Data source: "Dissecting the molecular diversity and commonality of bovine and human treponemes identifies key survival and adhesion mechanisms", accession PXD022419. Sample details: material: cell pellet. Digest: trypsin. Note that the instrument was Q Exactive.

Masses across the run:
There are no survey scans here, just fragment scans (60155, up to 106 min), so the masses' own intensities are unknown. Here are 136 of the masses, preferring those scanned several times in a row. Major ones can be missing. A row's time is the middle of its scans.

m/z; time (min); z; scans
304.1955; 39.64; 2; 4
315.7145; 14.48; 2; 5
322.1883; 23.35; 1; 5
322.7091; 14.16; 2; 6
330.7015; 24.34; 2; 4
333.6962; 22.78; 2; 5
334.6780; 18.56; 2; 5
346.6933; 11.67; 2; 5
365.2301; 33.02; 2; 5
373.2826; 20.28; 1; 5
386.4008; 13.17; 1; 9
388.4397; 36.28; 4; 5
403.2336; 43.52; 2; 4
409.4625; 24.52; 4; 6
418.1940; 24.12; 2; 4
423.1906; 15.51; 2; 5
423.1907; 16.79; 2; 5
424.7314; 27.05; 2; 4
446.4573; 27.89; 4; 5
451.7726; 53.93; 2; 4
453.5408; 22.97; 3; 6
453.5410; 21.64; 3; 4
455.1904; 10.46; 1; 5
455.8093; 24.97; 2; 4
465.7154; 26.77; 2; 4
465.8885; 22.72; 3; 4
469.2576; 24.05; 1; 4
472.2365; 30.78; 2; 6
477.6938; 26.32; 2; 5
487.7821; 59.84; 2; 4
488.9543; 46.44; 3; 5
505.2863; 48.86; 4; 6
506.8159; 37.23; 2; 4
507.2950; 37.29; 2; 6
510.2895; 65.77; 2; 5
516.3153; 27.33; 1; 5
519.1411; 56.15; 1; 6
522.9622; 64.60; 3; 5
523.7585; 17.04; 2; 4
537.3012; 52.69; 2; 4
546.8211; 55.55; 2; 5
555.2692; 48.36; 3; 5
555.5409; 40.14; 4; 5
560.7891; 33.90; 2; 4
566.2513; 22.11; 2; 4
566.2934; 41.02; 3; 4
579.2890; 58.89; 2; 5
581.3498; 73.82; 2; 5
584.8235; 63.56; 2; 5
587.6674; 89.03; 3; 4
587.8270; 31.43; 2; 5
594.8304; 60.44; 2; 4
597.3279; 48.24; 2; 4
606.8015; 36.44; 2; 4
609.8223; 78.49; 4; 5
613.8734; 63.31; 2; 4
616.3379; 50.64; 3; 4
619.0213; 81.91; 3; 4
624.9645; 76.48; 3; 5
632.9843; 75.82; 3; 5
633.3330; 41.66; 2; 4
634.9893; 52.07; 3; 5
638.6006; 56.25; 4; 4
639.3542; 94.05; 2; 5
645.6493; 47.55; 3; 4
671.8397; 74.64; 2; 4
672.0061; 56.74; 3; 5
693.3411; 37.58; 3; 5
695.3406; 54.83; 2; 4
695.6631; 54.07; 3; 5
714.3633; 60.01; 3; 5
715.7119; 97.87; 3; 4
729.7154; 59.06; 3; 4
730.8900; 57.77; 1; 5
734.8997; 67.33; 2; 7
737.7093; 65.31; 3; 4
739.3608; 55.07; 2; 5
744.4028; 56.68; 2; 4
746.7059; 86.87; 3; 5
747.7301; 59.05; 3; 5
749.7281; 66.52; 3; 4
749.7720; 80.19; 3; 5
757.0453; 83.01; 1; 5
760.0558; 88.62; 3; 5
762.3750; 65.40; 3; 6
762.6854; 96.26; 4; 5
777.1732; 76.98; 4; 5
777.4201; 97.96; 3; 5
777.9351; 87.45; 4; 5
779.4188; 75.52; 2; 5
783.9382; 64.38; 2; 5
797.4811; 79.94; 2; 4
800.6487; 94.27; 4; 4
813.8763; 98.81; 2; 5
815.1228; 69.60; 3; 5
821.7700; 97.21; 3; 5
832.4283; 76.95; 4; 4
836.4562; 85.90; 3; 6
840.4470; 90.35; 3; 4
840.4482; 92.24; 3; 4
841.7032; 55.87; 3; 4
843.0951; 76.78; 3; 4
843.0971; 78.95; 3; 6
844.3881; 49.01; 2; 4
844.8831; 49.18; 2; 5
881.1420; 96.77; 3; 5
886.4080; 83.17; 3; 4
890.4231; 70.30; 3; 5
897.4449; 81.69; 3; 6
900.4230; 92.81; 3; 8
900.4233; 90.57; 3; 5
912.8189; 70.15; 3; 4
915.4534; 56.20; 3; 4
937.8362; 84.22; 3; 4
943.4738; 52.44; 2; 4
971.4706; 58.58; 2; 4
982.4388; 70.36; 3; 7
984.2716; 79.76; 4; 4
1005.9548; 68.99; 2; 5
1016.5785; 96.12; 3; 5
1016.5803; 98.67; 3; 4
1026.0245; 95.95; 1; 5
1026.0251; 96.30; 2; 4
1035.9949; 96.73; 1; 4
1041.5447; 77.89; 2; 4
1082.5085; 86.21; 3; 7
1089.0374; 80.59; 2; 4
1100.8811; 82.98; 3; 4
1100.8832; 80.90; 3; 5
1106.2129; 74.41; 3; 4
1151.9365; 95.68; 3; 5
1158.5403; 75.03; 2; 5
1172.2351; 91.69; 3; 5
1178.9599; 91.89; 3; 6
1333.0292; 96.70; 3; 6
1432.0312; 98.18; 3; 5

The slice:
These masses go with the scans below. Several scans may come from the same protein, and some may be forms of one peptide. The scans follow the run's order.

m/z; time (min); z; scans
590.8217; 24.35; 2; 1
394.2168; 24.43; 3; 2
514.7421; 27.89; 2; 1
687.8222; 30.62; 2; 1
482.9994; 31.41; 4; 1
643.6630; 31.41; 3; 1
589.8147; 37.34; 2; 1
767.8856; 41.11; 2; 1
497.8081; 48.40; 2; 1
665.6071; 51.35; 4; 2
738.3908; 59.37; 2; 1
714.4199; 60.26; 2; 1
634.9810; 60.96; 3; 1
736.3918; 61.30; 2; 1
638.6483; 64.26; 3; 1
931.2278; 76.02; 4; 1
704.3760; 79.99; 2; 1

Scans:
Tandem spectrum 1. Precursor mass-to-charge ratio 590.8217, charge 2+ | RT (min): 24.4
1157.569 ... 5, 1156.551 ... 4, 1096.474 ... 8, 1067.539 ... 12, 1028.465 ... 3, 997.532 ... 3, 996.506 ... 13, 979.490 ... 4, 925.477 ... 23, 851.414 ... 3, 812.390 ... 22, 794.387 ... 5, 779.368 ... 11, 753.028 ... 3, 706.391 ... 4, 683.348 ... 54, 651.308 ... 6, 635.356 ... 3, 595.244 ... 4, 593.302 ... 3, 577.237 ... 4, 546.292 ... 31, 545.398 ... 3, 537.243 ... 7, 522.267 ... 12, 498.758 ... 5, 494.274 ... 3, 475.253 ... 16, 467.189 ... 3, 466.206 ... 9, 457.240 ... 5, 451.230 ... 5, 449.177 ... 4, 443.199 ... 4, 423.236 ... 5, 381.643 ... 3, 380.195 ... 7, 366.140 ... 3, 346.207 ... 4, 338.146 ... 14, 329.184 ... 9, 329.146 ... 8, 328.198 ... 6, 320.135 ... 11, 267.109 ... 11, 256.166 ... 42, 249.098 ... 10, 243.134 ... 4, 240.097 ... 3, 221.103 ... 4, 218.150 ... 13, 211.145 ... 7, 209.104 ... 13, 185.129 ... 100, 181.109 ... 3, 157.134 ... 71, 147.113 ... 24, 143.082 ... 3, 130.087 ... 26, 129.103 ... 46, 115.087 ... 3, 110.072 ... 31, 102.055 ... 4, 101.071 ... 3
Peptide call: LAALEHAEQAK
Posterior probability: 99%
Other candidates: none
From: Aminotransferase class I/II-fold pyridoxal phosphate-dependent enzyme (FUT82_05765, A0AAE6IUN4, Treponema phagedenis)
Explained peaks: 147.11: y1, 218.15: y2, 346.21: y3, 475.25: y4, 546.29: y5, 683.35: y6, 812.39: y7, 925.48: y8, 996.51: y9, 498.76: y9^2, 1067.54: y10, 185.13: b2, 256.17: b3, 635.36: b6, 706.39: b7, 129.10: y1-H2O, 130.09: y1-NH3, 328.20: y3-H2O, 329.18: y3-NH3, 457.24: y4-H2O, 794.39: y7-H2O, 979.49: y9-NH3, 157.13: a2, 115.09: int. AA-CO, 143.08: int. AA, 181.11: int. HA-CO, 209.10: int. HA, 243.13: int. LE, 249.10: int. EH-H2O, 267.11: int. EH, 320.14: int. EHA-H2O, 329.15: int. AEQ, 338.15: int. EHA, 380.20: int. LEH, 451.23: int. ALEH, 466.21: int. HAEQ, 467.19: int. EHAE, 101.07: Q immonium, 102.06: E immonium, 110.07: H immonium

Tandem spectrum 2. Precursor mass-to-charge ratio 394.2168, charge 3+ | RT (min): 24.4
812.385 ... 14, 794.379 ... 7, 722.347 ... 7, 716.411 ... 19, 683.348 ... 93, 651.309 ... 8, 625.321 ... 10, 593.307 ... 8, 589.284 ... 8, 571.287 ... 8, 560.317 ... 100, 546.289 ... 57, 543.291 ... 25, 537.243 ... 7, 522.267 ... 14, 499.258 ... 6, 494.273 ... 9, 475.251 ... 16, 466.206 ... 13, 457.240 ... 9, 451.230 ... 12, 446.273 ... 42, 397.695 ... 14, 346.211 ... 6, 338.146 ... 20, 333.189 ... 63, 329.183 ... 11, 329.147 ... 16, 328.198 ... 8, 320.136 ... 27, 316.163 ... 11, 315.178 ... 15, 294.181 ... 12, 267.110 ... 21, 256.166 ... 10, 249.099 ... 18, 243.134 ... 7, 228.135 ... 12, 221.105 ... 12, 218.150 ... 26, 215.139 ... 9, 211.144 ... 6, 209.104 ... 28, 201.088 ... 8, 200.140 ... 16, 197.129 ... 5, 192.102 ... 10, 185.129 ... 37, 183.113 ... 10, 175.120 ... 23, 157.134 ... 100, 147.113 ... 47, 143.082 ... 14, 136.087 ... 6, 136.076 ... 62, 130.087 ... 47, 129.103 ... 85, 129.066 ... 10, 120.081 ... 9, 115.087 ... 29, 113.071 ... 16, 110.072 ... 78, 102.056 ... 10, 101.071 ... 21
Same neutral mass as scan 1, at another charge and at about the same time. The peaks in common include that scan's b3, y1, y2, y3, y4, y5, y6 and y7.
Peptide call: LAALEHAEQAK
Posterior probability: 99%
Other candidates: none
From: Aminotransferase class I/II-fold pyridoxal phosphate-dependent enzyme (FUT82_05765, A0AAE6IUN4, Treponema phagedenis)
Explained peaks: 147.11: y1, 218.15: y2, 346.21: y3, 475.25: y4, 546.29: y5, 683.35: y6, 812.39: y7, 185.13: b2, 256.17: b3, 129.10: y1-H2O, 130.09: y1-NH3, 200.14: y2-H2O, 328.20: y3-H2O, 329.18: y3-NH3, 457.24: y4-H2O, 794.38: y7-H2O, 397.70: y7-H2O^2, 157.13: a2, 320.14: int. EHA-H2O, 329.15: int. AEQ, 338.15: int. EHA, 451.23: int. ALEH, 466.21: int. HAEQ, 101.07: Q immonium, 102.06: E immonium, 110.07: H immonium
Likely also present: AGVNLGTR (2+, m/z 394.23): 129.07: b2, 175.12: y1, 228.14: b3, 333.19: y3, 446.27: y4, 560.32: y5, 716.41: y7

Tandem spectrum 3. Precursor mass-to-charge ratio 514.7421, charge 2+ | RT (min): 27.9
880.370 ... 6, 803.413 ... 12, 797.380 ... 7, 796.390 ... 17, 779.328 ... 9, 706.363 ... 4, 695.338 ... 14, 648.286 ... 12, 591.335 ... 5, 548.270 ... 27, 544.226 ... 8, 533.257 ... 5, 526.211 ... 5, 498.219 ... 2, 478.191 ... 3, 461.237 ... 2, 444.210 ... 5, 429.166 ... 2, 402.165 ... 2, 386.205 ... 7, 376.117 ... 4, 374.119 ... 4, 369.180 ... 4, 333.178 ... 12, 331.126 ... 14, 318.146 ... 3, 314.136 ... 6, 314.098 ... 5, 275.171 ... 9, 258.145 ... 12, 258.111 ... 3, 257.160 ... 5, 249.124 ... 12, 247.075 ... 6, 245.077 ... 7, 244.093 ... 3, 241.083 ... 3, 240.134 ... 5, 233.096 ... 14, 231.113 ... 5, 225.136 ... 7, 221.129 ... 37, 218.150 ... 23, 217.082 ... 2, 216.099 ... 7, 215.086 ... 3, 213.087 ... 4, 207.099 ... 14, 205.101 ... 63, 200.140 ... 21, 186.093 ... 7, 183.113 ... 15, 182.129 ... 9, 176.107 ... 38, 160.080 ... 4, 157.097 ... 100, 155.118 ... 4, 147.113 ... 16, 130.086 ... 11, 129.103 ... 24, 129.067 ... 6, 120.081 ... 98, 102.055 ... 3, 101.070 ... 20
Peptide call: TMTFSQDAK
Posterior probability: 99%
Other candidates: none
From: Protein-export membrane protein SecF (secF, A0A0B7GZZ2, Treponema phagedenis)
Explained peaks: 147.11: y1, 218.15: y2, 333.18: y3, 461.24: y4, 548.27: y5, 695.34: y6, 796.39: y7, 233.10: b2, 129.10: y1-H2O, 130.09: y1-NH3, 200.14: y2-H2O, 444.21: y4-NH3, 215.09: b2-H2O, 205.10: a2, 331.13: int. SQD, 402.17: int. SQDA, 101.07: Q immonium, 120.08: F immonium

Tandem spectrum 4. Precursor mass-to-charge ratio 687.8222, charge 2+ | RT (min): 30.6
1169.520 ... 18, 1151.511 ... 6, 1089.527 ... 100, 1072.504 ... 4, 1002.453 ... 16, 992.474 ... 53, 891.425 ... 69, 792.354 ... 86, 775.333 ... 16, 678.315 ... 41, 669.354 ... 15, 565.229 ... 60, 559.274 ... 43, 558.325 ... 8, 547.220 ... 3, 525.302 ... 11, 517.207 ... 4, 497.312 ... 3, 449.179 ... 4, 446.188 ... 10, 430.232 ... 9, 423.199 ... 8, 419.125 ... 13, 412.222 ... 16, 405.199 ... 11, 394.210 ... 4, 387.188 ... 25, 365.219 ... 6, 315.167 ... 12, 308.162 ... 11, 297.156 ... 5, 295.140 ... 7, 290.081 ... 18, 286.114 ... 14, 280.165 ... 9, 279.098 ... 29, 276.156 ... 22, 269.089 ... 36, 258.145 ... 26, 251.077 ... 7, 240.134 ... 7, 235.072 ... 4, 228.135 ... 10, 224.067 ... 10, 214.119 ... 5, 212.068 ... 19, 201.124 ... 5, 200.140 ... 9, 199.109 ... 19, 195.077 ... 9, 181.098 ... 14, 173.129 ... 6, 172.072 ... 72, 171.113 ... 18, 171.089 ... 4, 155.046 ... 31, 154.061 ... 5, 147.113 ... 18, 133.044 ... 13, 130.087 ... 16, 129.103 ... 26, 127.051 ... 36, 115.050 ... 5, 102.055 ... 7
Peptide call: GNNPTVNLC(cam)EEK
Posterior probability: 99%
Other candidates: none
From: Aminotransferase class I/II-fold pyridoxal phosphate-dependent enzyme (FUT82_05765, A0AAE6IUN4, Treponema phagedenis)
Explained peaks: 147.11: y1, 276.16: y2, 405.20: y3, 565.23: y4, 678.32: y5, 792.35: y6, 891.43: y7, 992.47: y8, 1089.53: y9, 172.07: b2, 286.11: b3, 129.10: y1-H2O, 130.09: y1-NH3, 258.15: y2-H2O, 387.19: y3-H2O, 547.22: y4-H2O, 775.33: y6-NH3, 1072.50: y9-NH3, 154.06: b2-H2O, 155.05: b2-NH3, 269.09: b3-NH3, 171.11: int. PT-CO, 173.13: int. TV-CO, 181.10: int. PT-H2O, 199.11: int. PT, 200.14: int. NL-CO, 201.12: int. TV, 214.12: int. VN, 228.14: int. NL, 290.08: int. C(cam)E, 297.16: int. TVN-H2O, 315.17: int. TVN, 412.22: int. NPTV, 419.13: int. C(cam)EE, 517.21: int. NLC(cam)E, 525.30: int. PTVNL, 102.06: E immonium, 133.04: C(cam) immonium

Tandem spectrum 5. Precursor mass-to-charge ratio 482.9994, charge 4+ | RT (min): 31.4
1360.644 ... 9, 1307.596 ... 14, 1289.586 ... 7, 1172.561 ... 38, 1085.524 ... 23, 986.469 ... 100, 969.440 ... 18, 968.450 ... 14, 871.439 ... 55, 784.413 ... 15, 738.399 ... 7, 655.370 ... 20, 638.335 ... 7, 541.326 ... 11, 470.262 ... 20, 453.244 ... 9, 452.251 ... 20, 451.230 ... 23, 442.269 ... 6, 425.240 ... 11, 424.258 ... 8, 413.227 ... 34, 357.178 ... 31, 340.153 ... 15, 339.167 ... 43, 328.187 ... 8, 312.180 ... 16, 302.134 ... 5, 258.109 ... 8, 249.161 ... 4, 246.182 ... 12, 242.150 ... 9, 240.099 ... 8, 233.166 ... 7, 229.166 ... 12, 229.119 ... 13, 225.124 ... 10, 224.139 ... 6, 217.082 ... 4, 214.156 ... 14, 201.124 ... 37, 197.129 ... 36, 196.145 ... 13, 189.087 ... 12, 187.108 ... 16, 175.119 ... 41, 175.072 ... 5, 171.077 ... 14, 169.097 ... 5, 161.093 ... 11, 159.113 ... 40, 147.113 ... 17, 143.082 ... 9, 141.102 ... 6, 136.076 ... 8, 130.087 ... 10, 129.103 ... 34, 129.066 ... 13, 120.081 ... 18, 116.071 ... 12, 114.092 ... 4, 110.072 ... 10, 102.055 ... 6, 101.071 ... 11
Peptide call: QIDIVSTSVDSENKTHR
Posterior probability: 99%
Other candidates: none
From: Protein-export membrane protein SecF (secF, A0A0B7GZZ2, Treponema phagedenis)
Explained peaks: 175.12: y1, 312.18: y2, 413.23: y3, 541.33: y4, 655.37: y5, 328.19: y5^2, 784.41: y6, 871.44: y7, 986.47: y8, 1085.52: y9, 1172.56: y10, 1360.64: y12, 242.15: b2, 357.18: b3, 470.26: b4, 638.34: y5-NH3, 968.45: y8-H2O, 969.44: y8-NH3, 224.14: b2-H2O, 225.12: b2-NH3, 339.17: b3-H2O, 340.15: b3-NH3, 452.25: b4-H2O, 101.07: a1, 214.16: a2, 442.27: a4, 159.11: int. VS-CO, 161.09: int. ST-CO, 169.10: int. VS-H2O, 171.08: int. ST-H2O, 187.11: int. VS, 189.09: int. ST, 201.12: int. ID-CO, 217.08: int. SE, 229.12: int. ID, 302.13: int. SVD, 102.06: E immonium, 110.07: H immonium

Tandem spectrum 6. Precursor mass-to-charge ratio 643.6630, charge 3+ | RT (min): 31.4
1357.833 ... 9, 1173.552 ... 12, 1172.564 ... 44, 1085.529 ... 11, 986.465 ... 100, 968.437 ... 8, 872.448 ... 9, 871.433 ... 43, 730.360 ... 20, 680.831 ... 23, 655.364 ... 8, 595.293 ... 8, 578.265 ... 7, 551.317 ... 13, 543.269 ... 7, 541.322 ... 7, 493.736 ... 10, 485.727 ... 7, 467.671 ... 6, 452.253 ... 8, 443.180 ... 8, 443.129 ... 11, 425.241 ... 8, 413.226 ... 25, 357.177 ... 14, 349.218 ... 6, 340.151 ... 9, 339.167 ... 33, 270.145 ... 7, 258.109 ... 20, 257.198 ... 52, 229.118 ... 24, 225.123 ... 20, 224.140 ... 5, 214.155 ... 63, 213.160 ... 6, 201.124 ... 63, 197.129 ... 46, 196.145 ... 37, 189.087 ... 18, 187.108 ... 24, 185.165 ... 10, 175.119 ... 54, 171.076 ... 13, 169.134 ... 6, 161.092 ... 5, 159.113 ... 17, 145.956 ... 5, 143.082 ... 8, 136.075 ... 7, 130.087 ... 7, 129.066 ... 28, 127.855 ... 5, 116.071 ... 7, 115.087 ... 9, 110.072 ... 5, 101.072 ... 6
Same neutral mass as scan 5, at another charge and at about the same time. Shared peaks include scan 5's y1, y3, y4, y5, y7, y8, y9 and y10.
Peptide call: QIDIVSTSVDSENKTHR
Posterior probability: 99%
Other candidates: none
From: Protein-export membrane protein SecF (secF, A0A0B7GZZ2, Treponema phagedenis)
Explained peaks: 175.12: y1, 413.23: y3, 541.32: y4, 655.36: y5, 871.43: y7, 986.47: y8, 493.74: y8^2, 1085.53: y9, 543.27: y9^2, 1172.56: y10, 680.83: y12^2, 730.36: y13^2, 357.18: b3, 224.14: b2-H2O, 225.12: b2-NH3, 339.17: b3-H2O, 340.15: b3-NH3, 452.25: b4-H2O, 551.32: b5-H2O, 101.07: a1, 214.16: a2, 159.11: int. VS-CO, 161.09: int. ST-CO, 171.08: int. ST-H2O, 185.17: int. IV-CO, 187.11: int. VS, 189.09: int. ST, 201.12: int. ID-CO, 213.16: int. IV, 229.12: int. ID, 110.07: H immonium

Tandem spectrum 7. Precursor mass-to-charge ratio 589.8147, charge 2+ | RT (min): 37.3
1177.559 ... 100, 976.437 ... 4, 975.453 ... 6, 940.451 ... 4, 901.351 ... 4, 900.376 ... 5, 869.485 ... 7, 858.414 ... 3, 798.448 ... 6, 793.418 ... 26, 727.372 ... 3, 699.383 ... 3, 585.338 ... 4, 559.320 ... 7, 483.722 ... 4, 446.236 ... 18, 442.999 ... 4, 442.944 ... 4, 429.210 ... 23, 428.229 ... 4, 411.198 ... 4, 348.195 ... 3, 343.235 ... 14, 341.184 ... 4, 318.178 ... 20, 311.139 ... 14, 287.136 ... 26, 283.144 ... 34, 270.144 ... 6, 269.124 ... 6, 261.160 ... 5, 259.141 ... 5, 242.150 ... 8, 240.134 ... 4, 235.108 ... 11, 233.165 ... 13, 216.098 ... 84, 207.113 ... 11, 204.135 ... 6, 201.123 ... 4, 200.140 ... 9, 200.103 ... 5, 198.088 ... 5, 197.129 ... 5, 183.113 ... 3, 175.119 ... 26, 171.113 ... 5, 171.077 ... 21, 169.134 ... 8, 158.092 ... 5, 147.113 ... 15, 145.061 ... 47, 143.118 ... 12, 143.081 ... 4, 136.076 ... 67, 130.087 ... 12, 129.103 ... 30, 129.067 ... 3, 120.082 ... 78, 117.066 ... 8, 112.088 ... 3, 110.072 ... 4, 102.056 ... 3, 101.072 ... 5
Peptide call: SGAAVSFIQNGK
Posterior probability: 99%
Other candidates: none
From: alpha-L-fucosidase (FUT82_11665, A0AAE6IUS6, Treponema phagedenis)
Explained peaks: 147.11: y1, 204.14: y2, 318.18: y3, 446.24: y4, 559.32: y5, 793.42: y7, 145.06: b2, 216.10: b3, 287.14: b4, 129.10: y1-H2O, 130.09: y1-NH3, 428.23: y4-H2O, 429.21: y4-NH3, 198.09: b3-H2O, 269.12: b4-H2O, 117.07: a2, 259.14: a4, 129.07: int. GA, 143.08: int. AA, 143.12: int. AV-CO, 171.11: int. AV, 200.10: int. GAA, 207.11: int. SF-CO, 233.17: int. FI-CO, 235.11: int. SF, 242.15: int. IQ, 261.16: int. FI, 348.20: int. SFI, 101.07: Q immonium, 120.08: F immonium

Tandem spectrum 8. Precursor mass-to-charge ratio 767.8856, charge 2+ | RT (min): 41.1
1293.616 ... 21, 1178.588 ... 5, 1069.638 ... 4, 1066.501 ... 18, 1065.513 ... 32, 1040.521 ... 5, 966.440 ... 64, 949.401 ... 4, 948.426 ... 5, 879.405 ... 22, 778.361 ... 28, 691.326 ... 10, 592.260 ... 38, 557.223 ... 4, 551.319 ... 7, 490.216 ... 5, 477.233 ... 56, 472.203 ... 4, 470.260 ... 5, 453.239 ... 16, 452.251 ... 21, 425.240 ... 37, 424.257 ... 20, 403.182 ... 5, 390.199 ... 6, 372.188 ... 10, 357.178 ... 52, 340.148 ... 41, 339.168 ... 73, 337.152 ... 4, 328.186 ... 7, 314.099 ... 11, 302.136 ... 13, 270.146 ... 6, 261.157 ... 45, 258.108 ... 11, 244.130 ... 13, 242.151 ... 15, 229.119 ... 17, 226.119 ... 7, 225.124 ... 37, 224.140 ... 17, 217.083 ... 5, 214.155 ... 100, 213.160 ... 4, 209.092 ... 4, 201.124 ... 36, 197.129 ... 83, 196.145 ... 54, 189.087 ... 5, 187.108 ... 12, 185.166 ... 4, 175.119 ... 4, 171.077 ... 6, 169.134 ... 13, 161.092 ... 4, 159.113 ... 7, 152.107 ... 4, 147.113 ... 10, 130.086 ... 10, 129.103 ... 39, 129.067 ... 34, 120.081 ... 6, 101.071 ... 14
Against scan 6, the neutral mass is about 394.21 Da lighter. The peaks in common include that scan's b3. Shifted by that mass: scan 6's y4 to 147.11 (y1 here), y5 to 261.16 (y2 here), y7 to 477.23 (y4 here), y8 to 592.26 (y5 here), y9 to 691.33 (y6 here).
Peptide call: QIDIVSTSVDSENK
Posterior probability: 99%
Other candidates: none
From: Protein-export membrane protein SecF (secF, A0A0B7GZZ2, Treponema phagedenis)
Explained peaks: 147.11: y1, 261.16: y2, 390.20: y3, 477.23: y4, 592.26: y5, 691.33: y6, 778.36: y7, 879.41: y8, 966.44: y9, 1065.51: y10, 1178.59: y11, 1293.62: y12, 242.15: b2, 357.18: b3, 470.26: b4, 129.10: y1-H2O, 130.09: y1-NH3, 244.13: y2-NH3, 372.19: y3-H2O, 948.43: y9-H2O, 949.40: y9-NH3, 224.14: b2-H2O, 225.12: b2-NH3, 339.17: b3-H2O, 340.15: b3-NH3, 452.25: b4-H2O, 453.24: b4-NH3, 551.32: b5-H2O, 1040.52: b10-H2O, 101.07: a1, 214.16: a2, 159.11: int. VS-CO, 161.09: int. ST-CO, 171.08: int. ST-H2O, 185.17: int. IV-CO, 187.11: int. VS, 189.09: int. ST, 201.12: int. ID-CO, 213.16: int. IV, 217.08: int. SE, 229.12: int. ID, 302.14: int. SVD, 328.19: int. DIV, 403.18: int. TSVD

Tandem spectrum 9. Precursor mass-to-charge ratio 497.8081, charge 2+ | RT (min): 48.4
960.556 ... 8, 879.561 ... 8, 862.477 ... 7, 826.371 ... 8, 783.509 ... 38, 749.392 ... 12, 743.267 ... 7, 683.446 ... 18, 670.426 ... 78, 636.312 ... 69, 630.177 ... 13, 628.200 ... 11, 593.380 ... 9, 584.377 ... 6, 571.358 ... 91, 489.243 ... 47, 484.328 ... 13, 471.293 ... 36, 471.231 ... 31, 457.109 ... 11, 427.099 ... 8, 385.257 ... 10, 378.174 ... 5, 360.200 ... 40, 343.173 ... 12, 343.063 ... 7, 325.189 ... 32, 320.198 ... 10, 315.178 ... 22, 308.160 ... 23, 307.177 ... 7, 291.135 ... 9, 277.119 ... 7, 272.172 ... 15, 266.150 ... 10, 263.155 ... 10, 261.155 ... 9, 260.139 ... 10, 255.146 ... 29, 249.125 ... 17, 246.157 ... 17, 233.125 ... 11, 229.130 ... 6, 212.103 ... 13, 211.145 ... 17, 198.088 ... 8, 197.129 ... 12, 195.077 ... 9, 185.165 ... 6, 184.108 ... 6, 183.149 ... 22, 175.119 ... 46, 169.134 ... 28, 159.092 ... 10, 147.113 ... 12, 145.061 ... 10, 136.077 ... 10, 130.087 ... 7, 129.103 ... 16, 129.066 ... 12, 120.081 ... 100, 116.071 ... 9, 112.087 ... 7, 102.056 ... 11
Peptide call: NPLVSVLPR
Posterior probability: 99%
Other candidates: none
From: ECF transporter S component (FUT82_15280, A0A0B7H038, Treponema phagedenis)
Explained peaks: 175.12: y1, 272.17: y2, 385.26: y3, 484.33: y4, 571.36: y5, 670.43: y6, 783.51: y7, 212.10: b2, 325.19: b3, 255.15: y2-NH3, 195.08: b2-NH3, 307.18: b3-H2O, 308.16: b3-NH3, 184.11: a2, 112.09: R-NH3 immonium

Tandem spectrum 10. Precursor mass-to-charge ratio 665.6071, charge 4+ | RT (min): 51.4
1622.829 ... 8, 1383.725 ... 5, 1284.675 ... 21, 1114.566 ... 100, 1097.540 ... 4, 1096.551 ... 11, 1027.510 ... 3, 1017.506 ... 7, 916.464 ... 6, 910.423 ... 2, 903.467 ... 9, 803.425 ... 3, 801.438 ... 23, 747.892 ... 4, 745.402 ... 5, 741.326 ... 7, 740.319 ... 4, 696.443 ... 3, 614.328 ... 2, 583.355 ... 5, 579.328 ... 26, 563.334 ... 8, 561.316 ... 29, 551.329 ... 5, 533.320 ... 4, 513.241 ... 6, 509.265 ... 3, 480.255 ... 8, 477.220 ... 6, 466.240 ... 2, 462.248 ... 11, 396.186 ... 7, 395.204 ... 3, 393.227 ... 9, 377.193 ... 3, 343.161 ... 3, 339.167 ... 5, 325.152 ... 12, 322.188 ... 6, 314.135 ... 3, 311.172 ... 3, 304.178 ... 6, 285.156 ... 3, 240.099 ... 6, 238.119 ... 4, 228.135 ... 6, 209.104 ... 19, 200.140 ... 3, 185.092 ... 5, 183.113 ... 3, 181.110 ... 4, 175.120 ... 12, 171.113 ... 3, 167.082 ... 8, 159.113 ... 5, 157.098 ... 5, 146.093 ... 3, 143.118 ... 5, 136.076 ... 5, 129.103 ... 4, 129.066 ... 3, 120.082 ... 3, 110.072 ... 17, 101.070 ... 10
Peptide call: HALASVPSASVQQVGLPTDHTFQIR
Posterior probability: 99%
Other candidates: none
From: Protein-export membrane protein SecF (secF, A0A0B7GZZ2, Treponema phagedenis)
Explained peaks: 175.12: y1, 563.33: y4, 801.44: y6, 916.46: y7, 1017.51: y8, 509.27: y8^2, 1114.57: y9, 614.33: y10^2, 1284.68: y11, 1383.73: y12, 209.10: b2, 322.19: b3, 393.23: b4, 480.26: b5, 579.33: b6, 1096.55: y9-H2O, 1097.54: y9-NH3, 747.89: y13-NH3^2, 1622.83: y14-NH3, 304.18: b3-H2O, 462.25: b5-H2O, 561.32: b6-H2O, 745.40: b8-H2O, 903.47: b10-H2O, 181.11: a2, 551.33: a6, 129.10: int. VG-CO, 143.12: int. GL-CO, 157.10: int. VG, 167.08: int. PS-H2O, 171.11: int. GL, 185.09: int. PS, 200.14: int. VQ-CO, 228.14: int. VQ, 285.16: int. QVG, 314.14: int. PTD, 343.16: int. PSAS, 101.07: Q immonium, 110.07: H immonium, 120.08: F immonium

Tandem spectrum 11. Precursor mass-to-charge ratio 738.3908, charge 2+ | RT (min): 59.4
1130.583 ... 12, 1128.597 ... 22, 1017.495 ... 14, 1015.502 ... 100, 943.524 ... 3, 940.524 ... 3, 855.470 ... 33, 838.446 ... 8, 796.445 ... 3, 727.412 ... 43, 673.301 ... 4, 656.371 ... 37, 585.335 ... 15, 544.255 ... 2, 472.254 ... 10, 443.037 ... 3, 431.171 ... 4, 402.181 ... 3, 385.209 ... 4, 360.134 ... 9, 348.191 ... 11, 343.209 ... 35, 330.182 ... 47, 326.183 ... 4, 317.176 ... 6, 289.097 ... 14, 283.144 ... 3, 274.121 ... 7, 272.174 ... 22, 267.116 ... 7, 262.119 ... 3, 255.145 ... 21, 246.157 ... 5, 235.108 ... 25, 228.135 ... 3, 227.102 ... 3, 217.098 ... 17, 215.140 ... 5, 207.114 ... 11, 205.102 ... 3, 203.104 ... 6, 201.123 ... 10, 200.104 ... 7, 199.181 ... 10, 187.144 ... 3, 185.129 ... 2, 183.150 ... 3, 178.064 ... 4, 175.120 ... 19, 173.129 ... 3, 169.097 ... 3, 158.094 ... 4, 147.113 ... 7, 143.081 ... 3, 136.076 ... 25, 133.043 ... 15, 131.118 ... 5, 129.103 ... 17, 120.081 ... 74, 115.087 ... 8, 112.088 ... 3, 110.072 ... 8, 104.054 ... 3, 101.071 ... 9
Peptide call: unidentified

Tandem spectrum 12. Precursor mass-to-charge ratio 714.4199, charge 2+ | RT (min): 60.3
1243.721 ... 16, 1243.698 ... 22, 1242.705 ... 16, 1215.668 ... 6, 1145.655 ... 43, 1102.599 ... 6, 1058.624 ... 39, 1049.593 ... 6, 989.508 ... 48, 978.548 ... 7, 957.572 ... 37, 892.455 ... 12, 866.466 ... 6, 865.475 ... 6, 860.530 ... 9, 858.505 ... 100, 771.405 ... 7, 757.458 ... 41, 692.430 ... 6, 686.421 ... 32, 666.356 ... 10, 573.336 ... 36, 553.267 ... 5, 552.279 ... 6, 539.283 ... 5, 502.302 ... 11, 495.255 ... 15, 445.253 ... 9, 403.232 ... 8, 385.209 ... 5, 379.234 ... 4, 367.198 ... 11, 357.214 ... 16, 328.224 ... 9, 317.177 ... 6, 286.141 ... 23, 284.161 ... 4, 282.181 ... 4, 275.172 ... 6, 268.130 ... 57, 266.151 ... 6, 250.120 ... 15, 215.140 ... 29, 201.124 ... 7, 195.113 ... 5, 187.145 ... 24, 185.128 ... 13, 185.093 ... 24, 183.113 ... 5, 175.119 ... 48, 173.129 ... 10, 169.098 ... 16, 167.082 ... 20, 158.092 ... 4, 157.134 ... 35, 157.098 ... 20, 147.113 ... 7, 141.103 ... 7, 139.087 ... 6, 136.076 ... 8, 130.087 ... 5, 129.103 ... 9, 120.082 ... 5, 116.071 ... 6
Peptide call: IAPPALSIIYNGAK
Posterior probability: 90%
Other candidates: none
From: Protein-export membrane protein SecF (secF, A0A0B7GZZ2, Treponema phagedenis)
Explained peaks: 147.11: y1, 275.17: y3, 552.28: y5, 865.48: y8, 978.55: y9, 1049.59: y10, 1243.70: y12, 185.13: b2, 282.18: b3, 379.23: b4, 129.10: y1-H2O, 130.09: y1-NH3, 201.12: y2-NH3, 157.13: a2, 136.08: Y immonium
Likely also present: ALPSTVTAIAVLDR (2+, m/z 713.92): 175.12: y1, 403.23: y3, 502.30: y4, 573.34: y5, 686.42: y6, 757.46: y7, 858.51: y8, 957.57: y9, 1058.62: y10, 1145.66: y11, 1242.71: y12

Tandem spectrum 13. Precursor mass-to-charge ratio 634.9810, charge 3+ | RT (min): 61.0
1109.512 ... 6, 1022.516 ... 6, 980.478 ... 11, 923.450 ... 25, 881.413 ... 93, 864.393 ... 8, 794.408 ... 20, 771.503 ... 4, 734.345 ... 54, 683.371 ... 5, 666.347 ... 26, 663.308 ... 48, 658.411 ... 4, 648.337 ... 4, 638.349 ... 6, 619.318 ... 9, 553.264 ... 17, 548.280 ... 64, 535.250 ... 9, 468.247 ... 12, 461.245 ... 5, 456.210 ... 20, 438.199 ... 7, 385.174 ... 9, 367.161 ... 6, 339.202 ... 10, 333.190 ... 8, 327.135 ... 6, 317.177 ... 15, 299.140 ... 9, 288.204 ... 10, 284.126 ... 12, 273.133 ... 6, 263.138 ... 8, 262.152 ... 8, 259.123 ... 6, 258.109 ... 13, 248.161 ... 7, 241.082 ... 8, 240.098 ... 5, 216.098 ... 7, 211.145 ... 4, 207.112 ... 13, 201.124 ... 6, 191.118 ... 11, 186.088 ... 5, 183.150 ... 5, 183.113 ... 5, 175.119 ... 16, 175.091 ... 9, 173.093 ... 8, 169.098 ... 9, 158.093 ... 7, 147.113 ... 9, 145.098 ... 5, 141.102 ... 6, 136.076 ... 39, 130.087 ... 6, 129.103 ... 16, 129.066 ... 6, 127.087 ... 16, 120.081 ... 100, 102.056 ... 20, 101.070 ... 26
Peptide call: APADTPLQEVFADSQASR
Posterior probability: 99%
Other candidates: none
From: Protein-export membrane protein SecF (secF, A0A0B7GZZ2, Treponema phagedenis)
Explained peaks: 175.12: y1, 262.15: y2, 333.19: y3, 461.25: y4, 548.28: y5, 663.31: y6, 734.35: y7, 881.41: y8, 980.48: y9, 169.10: b2, 456.21: b5, 553.26: b6, 666.35: b7, 794.41: b8, 923.45: b9, 1022.52: b10, 158.09: y1-NH3, 864.39: y8-NH3, 438.20: b5-H2O, 535.25: b6-H2O, 648.34: b7-H2O, 141.10: a2, 638.35: a7, 183.15: int. PL-CO, 211.15: int. PL, 216.10: int. SQ, 240.10: int. QE-H2O, 258.11: int. QE, 284.13: int. PAD, 339.20: int. PLQ, 385.17: int. PADT, 468.25: int. PLQE, 101.07: Q immonium, 102.06: E immonium, 120.08: F immonium

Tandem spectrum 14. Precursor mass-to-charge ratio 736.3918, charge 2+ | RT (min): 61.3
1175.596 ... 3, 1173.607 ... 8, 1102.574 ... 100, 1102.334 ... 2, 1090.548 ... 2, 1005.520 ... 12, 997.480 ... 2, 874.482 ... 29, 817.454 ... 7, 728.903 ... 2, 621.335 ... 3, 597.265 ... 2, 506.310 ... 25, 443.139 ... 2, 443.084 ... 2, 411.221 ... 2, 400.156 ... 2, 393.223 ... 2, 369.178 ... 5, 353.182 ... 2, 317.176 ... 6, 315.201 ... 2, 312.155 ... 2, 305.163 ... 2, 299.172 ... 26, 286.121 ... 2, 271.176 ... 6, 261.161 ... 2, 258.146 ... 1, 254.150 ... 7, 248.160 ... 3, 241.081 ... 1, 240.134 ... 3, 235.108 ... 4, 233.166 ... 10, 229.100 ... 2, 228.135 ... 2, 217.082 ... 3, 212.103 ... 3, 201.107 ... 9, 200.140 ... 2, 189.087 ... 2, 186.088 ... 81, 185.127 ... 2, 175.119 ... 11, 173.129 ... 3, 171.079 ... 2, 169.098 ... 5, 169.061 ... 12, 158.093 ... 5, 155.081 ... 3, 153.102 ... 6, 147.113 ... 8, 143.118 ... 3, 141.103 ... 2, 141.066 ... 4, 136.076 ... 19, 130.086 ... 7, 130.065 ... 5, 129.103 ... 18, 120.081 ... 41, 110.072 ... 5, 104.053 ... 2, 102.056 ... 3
Peptide call: ANIAPMGPVDIAFR
Posterior probability: 99%
Other candidates: none
From: ECF transporter S component (FUT82_15280, A0A0B7H038, Treponema phagedenis)
Explained peaks: 175.12: y1, 393.22: y3, 506.31: y4, 621.34: y5, 817.45: y7, 874.48: y8, 1005.52: y9, 1102.57: y10, 1173.61: y11, 186.09: b2, 299.17: b3, 305.16: y2-NH3, 169.06: b2-NH3, 353.18: b4-NH3, 158.09: a2, 271.18: a3, 141.10: int. AP-CO, 155.08: int. GP, 169.10: int. AP, 185.13: int. IA, 200.14: int. NI-CO, 201.11: int. PM-CO, 228.14: int. NI, 229.10: int. PM, 254.15: int. GPV, 286.12: int. PMG, 312.16: int. PVD, 369.18: int. GPVD, 104.05: M immonium, 120.08: F immonium

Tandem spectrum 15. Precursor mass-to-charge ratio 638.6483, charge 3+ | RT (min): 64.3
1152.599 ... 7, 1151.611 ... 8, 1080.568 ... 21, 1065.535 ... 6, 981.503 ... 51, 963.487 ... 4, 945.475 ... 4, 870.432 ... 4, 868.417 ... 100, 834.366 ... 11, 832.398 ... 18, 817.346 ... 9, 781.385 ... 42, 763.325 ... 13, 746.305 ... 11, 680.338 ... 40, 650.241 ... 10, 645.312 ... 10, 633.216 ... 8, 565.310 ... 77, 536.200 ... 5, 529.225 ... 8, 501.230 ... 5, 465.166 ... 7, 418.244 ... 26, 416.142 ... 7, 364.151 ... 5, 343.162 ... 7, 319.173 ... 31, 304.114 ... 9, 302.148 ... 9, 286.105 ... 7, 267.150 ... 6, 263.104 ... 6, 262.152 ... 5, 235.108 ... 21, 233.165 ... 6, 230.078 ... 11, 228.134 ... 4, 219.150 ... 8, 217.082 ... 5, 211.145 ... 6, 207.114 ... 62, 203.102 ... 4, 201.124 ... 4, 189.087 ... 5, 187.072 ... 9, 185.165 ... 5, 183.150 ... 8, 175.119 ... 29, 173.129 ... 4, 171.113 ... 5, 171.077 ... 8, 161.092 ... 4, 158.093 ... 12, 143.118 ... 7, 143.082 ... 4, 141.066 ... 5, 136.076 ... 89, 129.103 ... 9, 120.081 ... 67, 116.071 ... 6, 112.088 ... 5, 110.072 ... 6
Peptide call: AYGEDNIAVLSTDFVGSR
Posterior probability: 99%
Other candidates: none
From: Protein-export membrane protein SecF (secF, A0A0B7GZZ2, Treponema phagedenis)
Explained peaks: 175.12: y1, 262.15: y2, 319.17: y3, 418.24: y4, 565.31: y5, 680.34: y6, 781.39: y7, 868.42: y8, 981.50: y9, 1080.57: y10, 1151.61: y11, 235.11: b2, 536.20: b5, 650.24: b6, 763.33: b7, 834.37: b8, 158.09: y1-NH3, 302.15: y3-NH3, 963.49: y9-H2O, 633.22: b6-NH3, 746.31: b7-NH3, 207.11: a2, 143.12: int. AV-CO, 161.09: int. ST-CO, 171.08: int. ST-H2O, 171.11: int. AV, 173.13: int. LS-CO, 187.07: int. GE, 189.09: int. ST, 201.12: int. LS, 217.08: int. TD, 228.13: int. NI, 230.08: int. DN, 263.10: int. DF, 286.11: int. STD-H2O, 304.11: int. STD, 343.16: int. DNI, 364.15: int. TDF, 416.14: int. GEDN, 465.17: int. YGED, 112.09: R-NH3 immonium, 120.08: F immonium, 136.08: Y immonium

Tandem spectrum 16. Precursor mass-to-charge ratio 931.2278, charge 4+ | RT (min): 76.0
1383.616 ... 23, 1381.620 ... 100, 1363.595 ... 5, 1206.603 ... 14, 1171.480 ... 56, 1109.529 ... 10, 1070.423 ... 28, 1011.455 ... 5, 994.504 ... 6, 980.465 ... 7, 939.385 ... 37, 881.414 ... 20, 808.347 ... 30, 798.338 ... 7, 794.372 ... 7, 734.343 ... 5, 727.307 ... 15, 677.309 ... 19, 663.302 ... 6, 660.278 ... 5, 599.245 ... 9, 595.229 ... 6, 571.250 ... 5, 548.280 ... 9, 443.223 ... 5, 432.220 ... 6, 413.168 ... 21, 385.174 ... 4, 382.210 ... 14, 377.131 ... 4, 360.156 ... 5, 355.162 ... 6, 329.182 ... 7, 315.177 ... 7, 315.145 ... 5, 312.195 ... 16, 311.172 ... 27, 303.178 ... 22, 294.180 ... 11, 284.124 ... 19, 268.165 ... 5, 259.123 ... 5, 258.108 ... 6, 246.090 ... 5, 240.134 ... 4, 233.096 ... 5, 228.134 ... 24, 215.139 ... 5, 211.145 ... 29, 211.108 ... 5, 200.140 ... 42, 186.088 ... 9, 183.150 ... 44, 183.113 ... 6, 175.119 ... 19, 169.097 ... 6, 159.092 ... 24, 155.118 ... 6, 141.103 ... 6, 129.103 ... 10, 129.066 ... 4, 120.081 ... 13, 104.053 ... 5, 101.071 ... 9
Against scan 13, the neutral mass is about 1818.96 Da heavier. Shared peaks include scan 13's y1, y5, y6, y7 and y8.
Peptide call: AFADAVNKIEGFSVELKAPADTPLQEVFADSQASR
Posterior probability: 60%
Other candidates: none
From: Protein-export membrane protein SecF (secF, A0A0B7GZZ2, Treponema phagedenis), if the peptide is right
Explained peaks: 175.12: y1, 548.28: y5, 663.30: y6, 734.34: y7, 881.41: y8, 1109.53: y10, 315.18: y3-H2O, 101.07: Q immonium, 120.08: F immonium

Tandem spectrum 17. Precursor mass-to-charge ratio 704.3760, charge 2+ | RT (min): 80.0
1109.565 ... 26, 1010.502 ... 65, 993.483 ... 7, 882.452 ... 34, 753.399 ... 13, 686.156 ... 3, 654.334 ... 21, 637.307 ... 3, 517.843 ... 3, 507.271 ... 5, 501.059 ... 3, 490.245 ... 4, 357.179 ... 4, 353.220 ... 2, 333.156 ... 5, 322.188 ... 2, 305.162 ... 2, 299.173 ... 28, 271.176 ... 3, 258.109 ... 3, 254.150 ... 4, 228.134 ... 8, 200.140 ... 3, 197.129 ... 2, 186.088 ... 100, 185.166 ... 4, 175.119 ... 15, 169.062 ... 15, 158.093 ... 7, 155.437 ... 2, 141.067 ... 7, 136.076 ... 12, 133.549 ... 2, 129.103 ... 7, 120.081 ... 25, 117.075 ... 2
Peptide call: ANIVQEVFNAFR
Posterior probability: 99%
Other candidates: none
From: alpha-L-fucosidase (FUT82_11665, A0AAE6IUS6, Treponema phagedenis)
Explained peaks: 175.12: y1, 322.19: y2, 507.27: y4, 654.33: y5, 753.40: y6, 882.45: y7, 1010.50: y8, 1109.57: y9, 186.09: b2, 299.17: b3, 305.16: y2-NH3, 490.25: y4-NH3, 637.31: y5-NH3, 993.48: y8-NH3, 169.06: b2-NH3, 158.09: a2, 271.18: a3, 200.14: int. NI-CO, 228.13: int. NI, 258.11: int. QE, 333.16: int. FNA, 357.18: int. VQE, 120.08: F immonium

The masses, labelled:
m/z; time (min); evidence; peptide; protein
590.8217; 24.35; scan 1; LAALEHAEQAK; Aminotransferase class I/II-fold pyridoxal phosphate-dependent enzyme (A0AAE6IUN4)
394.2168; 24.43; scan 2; LAALEHAEQAK; Aminotransferase class I/II-fold pyridoxal phosphate-dependent enzyme (A0AAE6IUN4)
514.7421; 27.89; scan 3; TMTFSQDAK; secF
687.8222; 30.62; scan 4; GNNPTVNLC(cam)EEK; Aminotransferase class I/II-fold pyridoxal phosphate-dependent enzyme (A0AAE6IUN4)
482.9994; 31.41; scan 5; QIDIVSTSVDSENKTHR; secF
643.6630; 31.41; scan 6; QIDIVSTSVDSENKTHR; secF
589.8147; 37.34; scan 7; SGAAVSFIQNGK; alpha-L-fucosidase (A0AAE6IUS6)
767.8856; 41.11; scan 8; QIDIVSTSVDSENK; secF
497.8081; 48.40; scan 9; NPLVSVLPR; ECF transporter S component (A0A0B7H038)
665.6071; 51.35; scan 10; HALASVPSASVQQVGLPTDHTFQIR; secF
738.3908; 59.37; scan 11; no label; -
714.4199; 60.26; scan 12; IAPPALSIIYNGAK; secF
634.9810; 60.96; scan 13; APADTPLQEVFADSQASR; secF
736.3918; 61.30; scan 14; ANIAPMGPVDIAFR; ECF transporter S component (A0A0B7H038)
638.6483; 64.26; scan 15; AYGEDNIAVLSTDFVGSR; secF
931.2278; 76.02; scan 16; AFADAVNKIEGFSVELKAPADTPLQEVFADSQASR (uncertain); secF, if the peptide is right
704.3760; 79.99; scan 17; ANIVQEVFNAFR; alpha-L-fucosidase (A0AAE6IUS6)

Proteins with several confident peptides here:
- Scans 1, 2 and 4: 2 peptides of Aminotransferase class I/II-fold pyridoxal phosphate-dependent enzyme (FUT82_05765, A0AAE6IUN4, Treponema phagedenis). These scans cover residues 62-84 of its 392 residues.
- Scans 3, 5, 6, 8, 10, 12, 13 and 15: 7 peptides of Protein-export membrane protein SecF (secF, A0A0B7GZZ2, Treponema phagedenis). These scans cover residues 50-89, 117-134, 159-183 and 208-225 of its 410 residues. Scan 16 may belong here too.
- Scans 7 and 17: 2 peptides of alpha-L-fucosidase (FUT82_11665, A0AAE6IUS6, Treponema phagedenis). These scans cover residues 162-173 and 434-445 of its 469 residues.
- Scans 9 and 14: 2 peptides of ECF transporter S component (FUT82_15280, A0A0B7H038, Treponema phagedenis). These scans cover residues 71-93 of its 195 residues.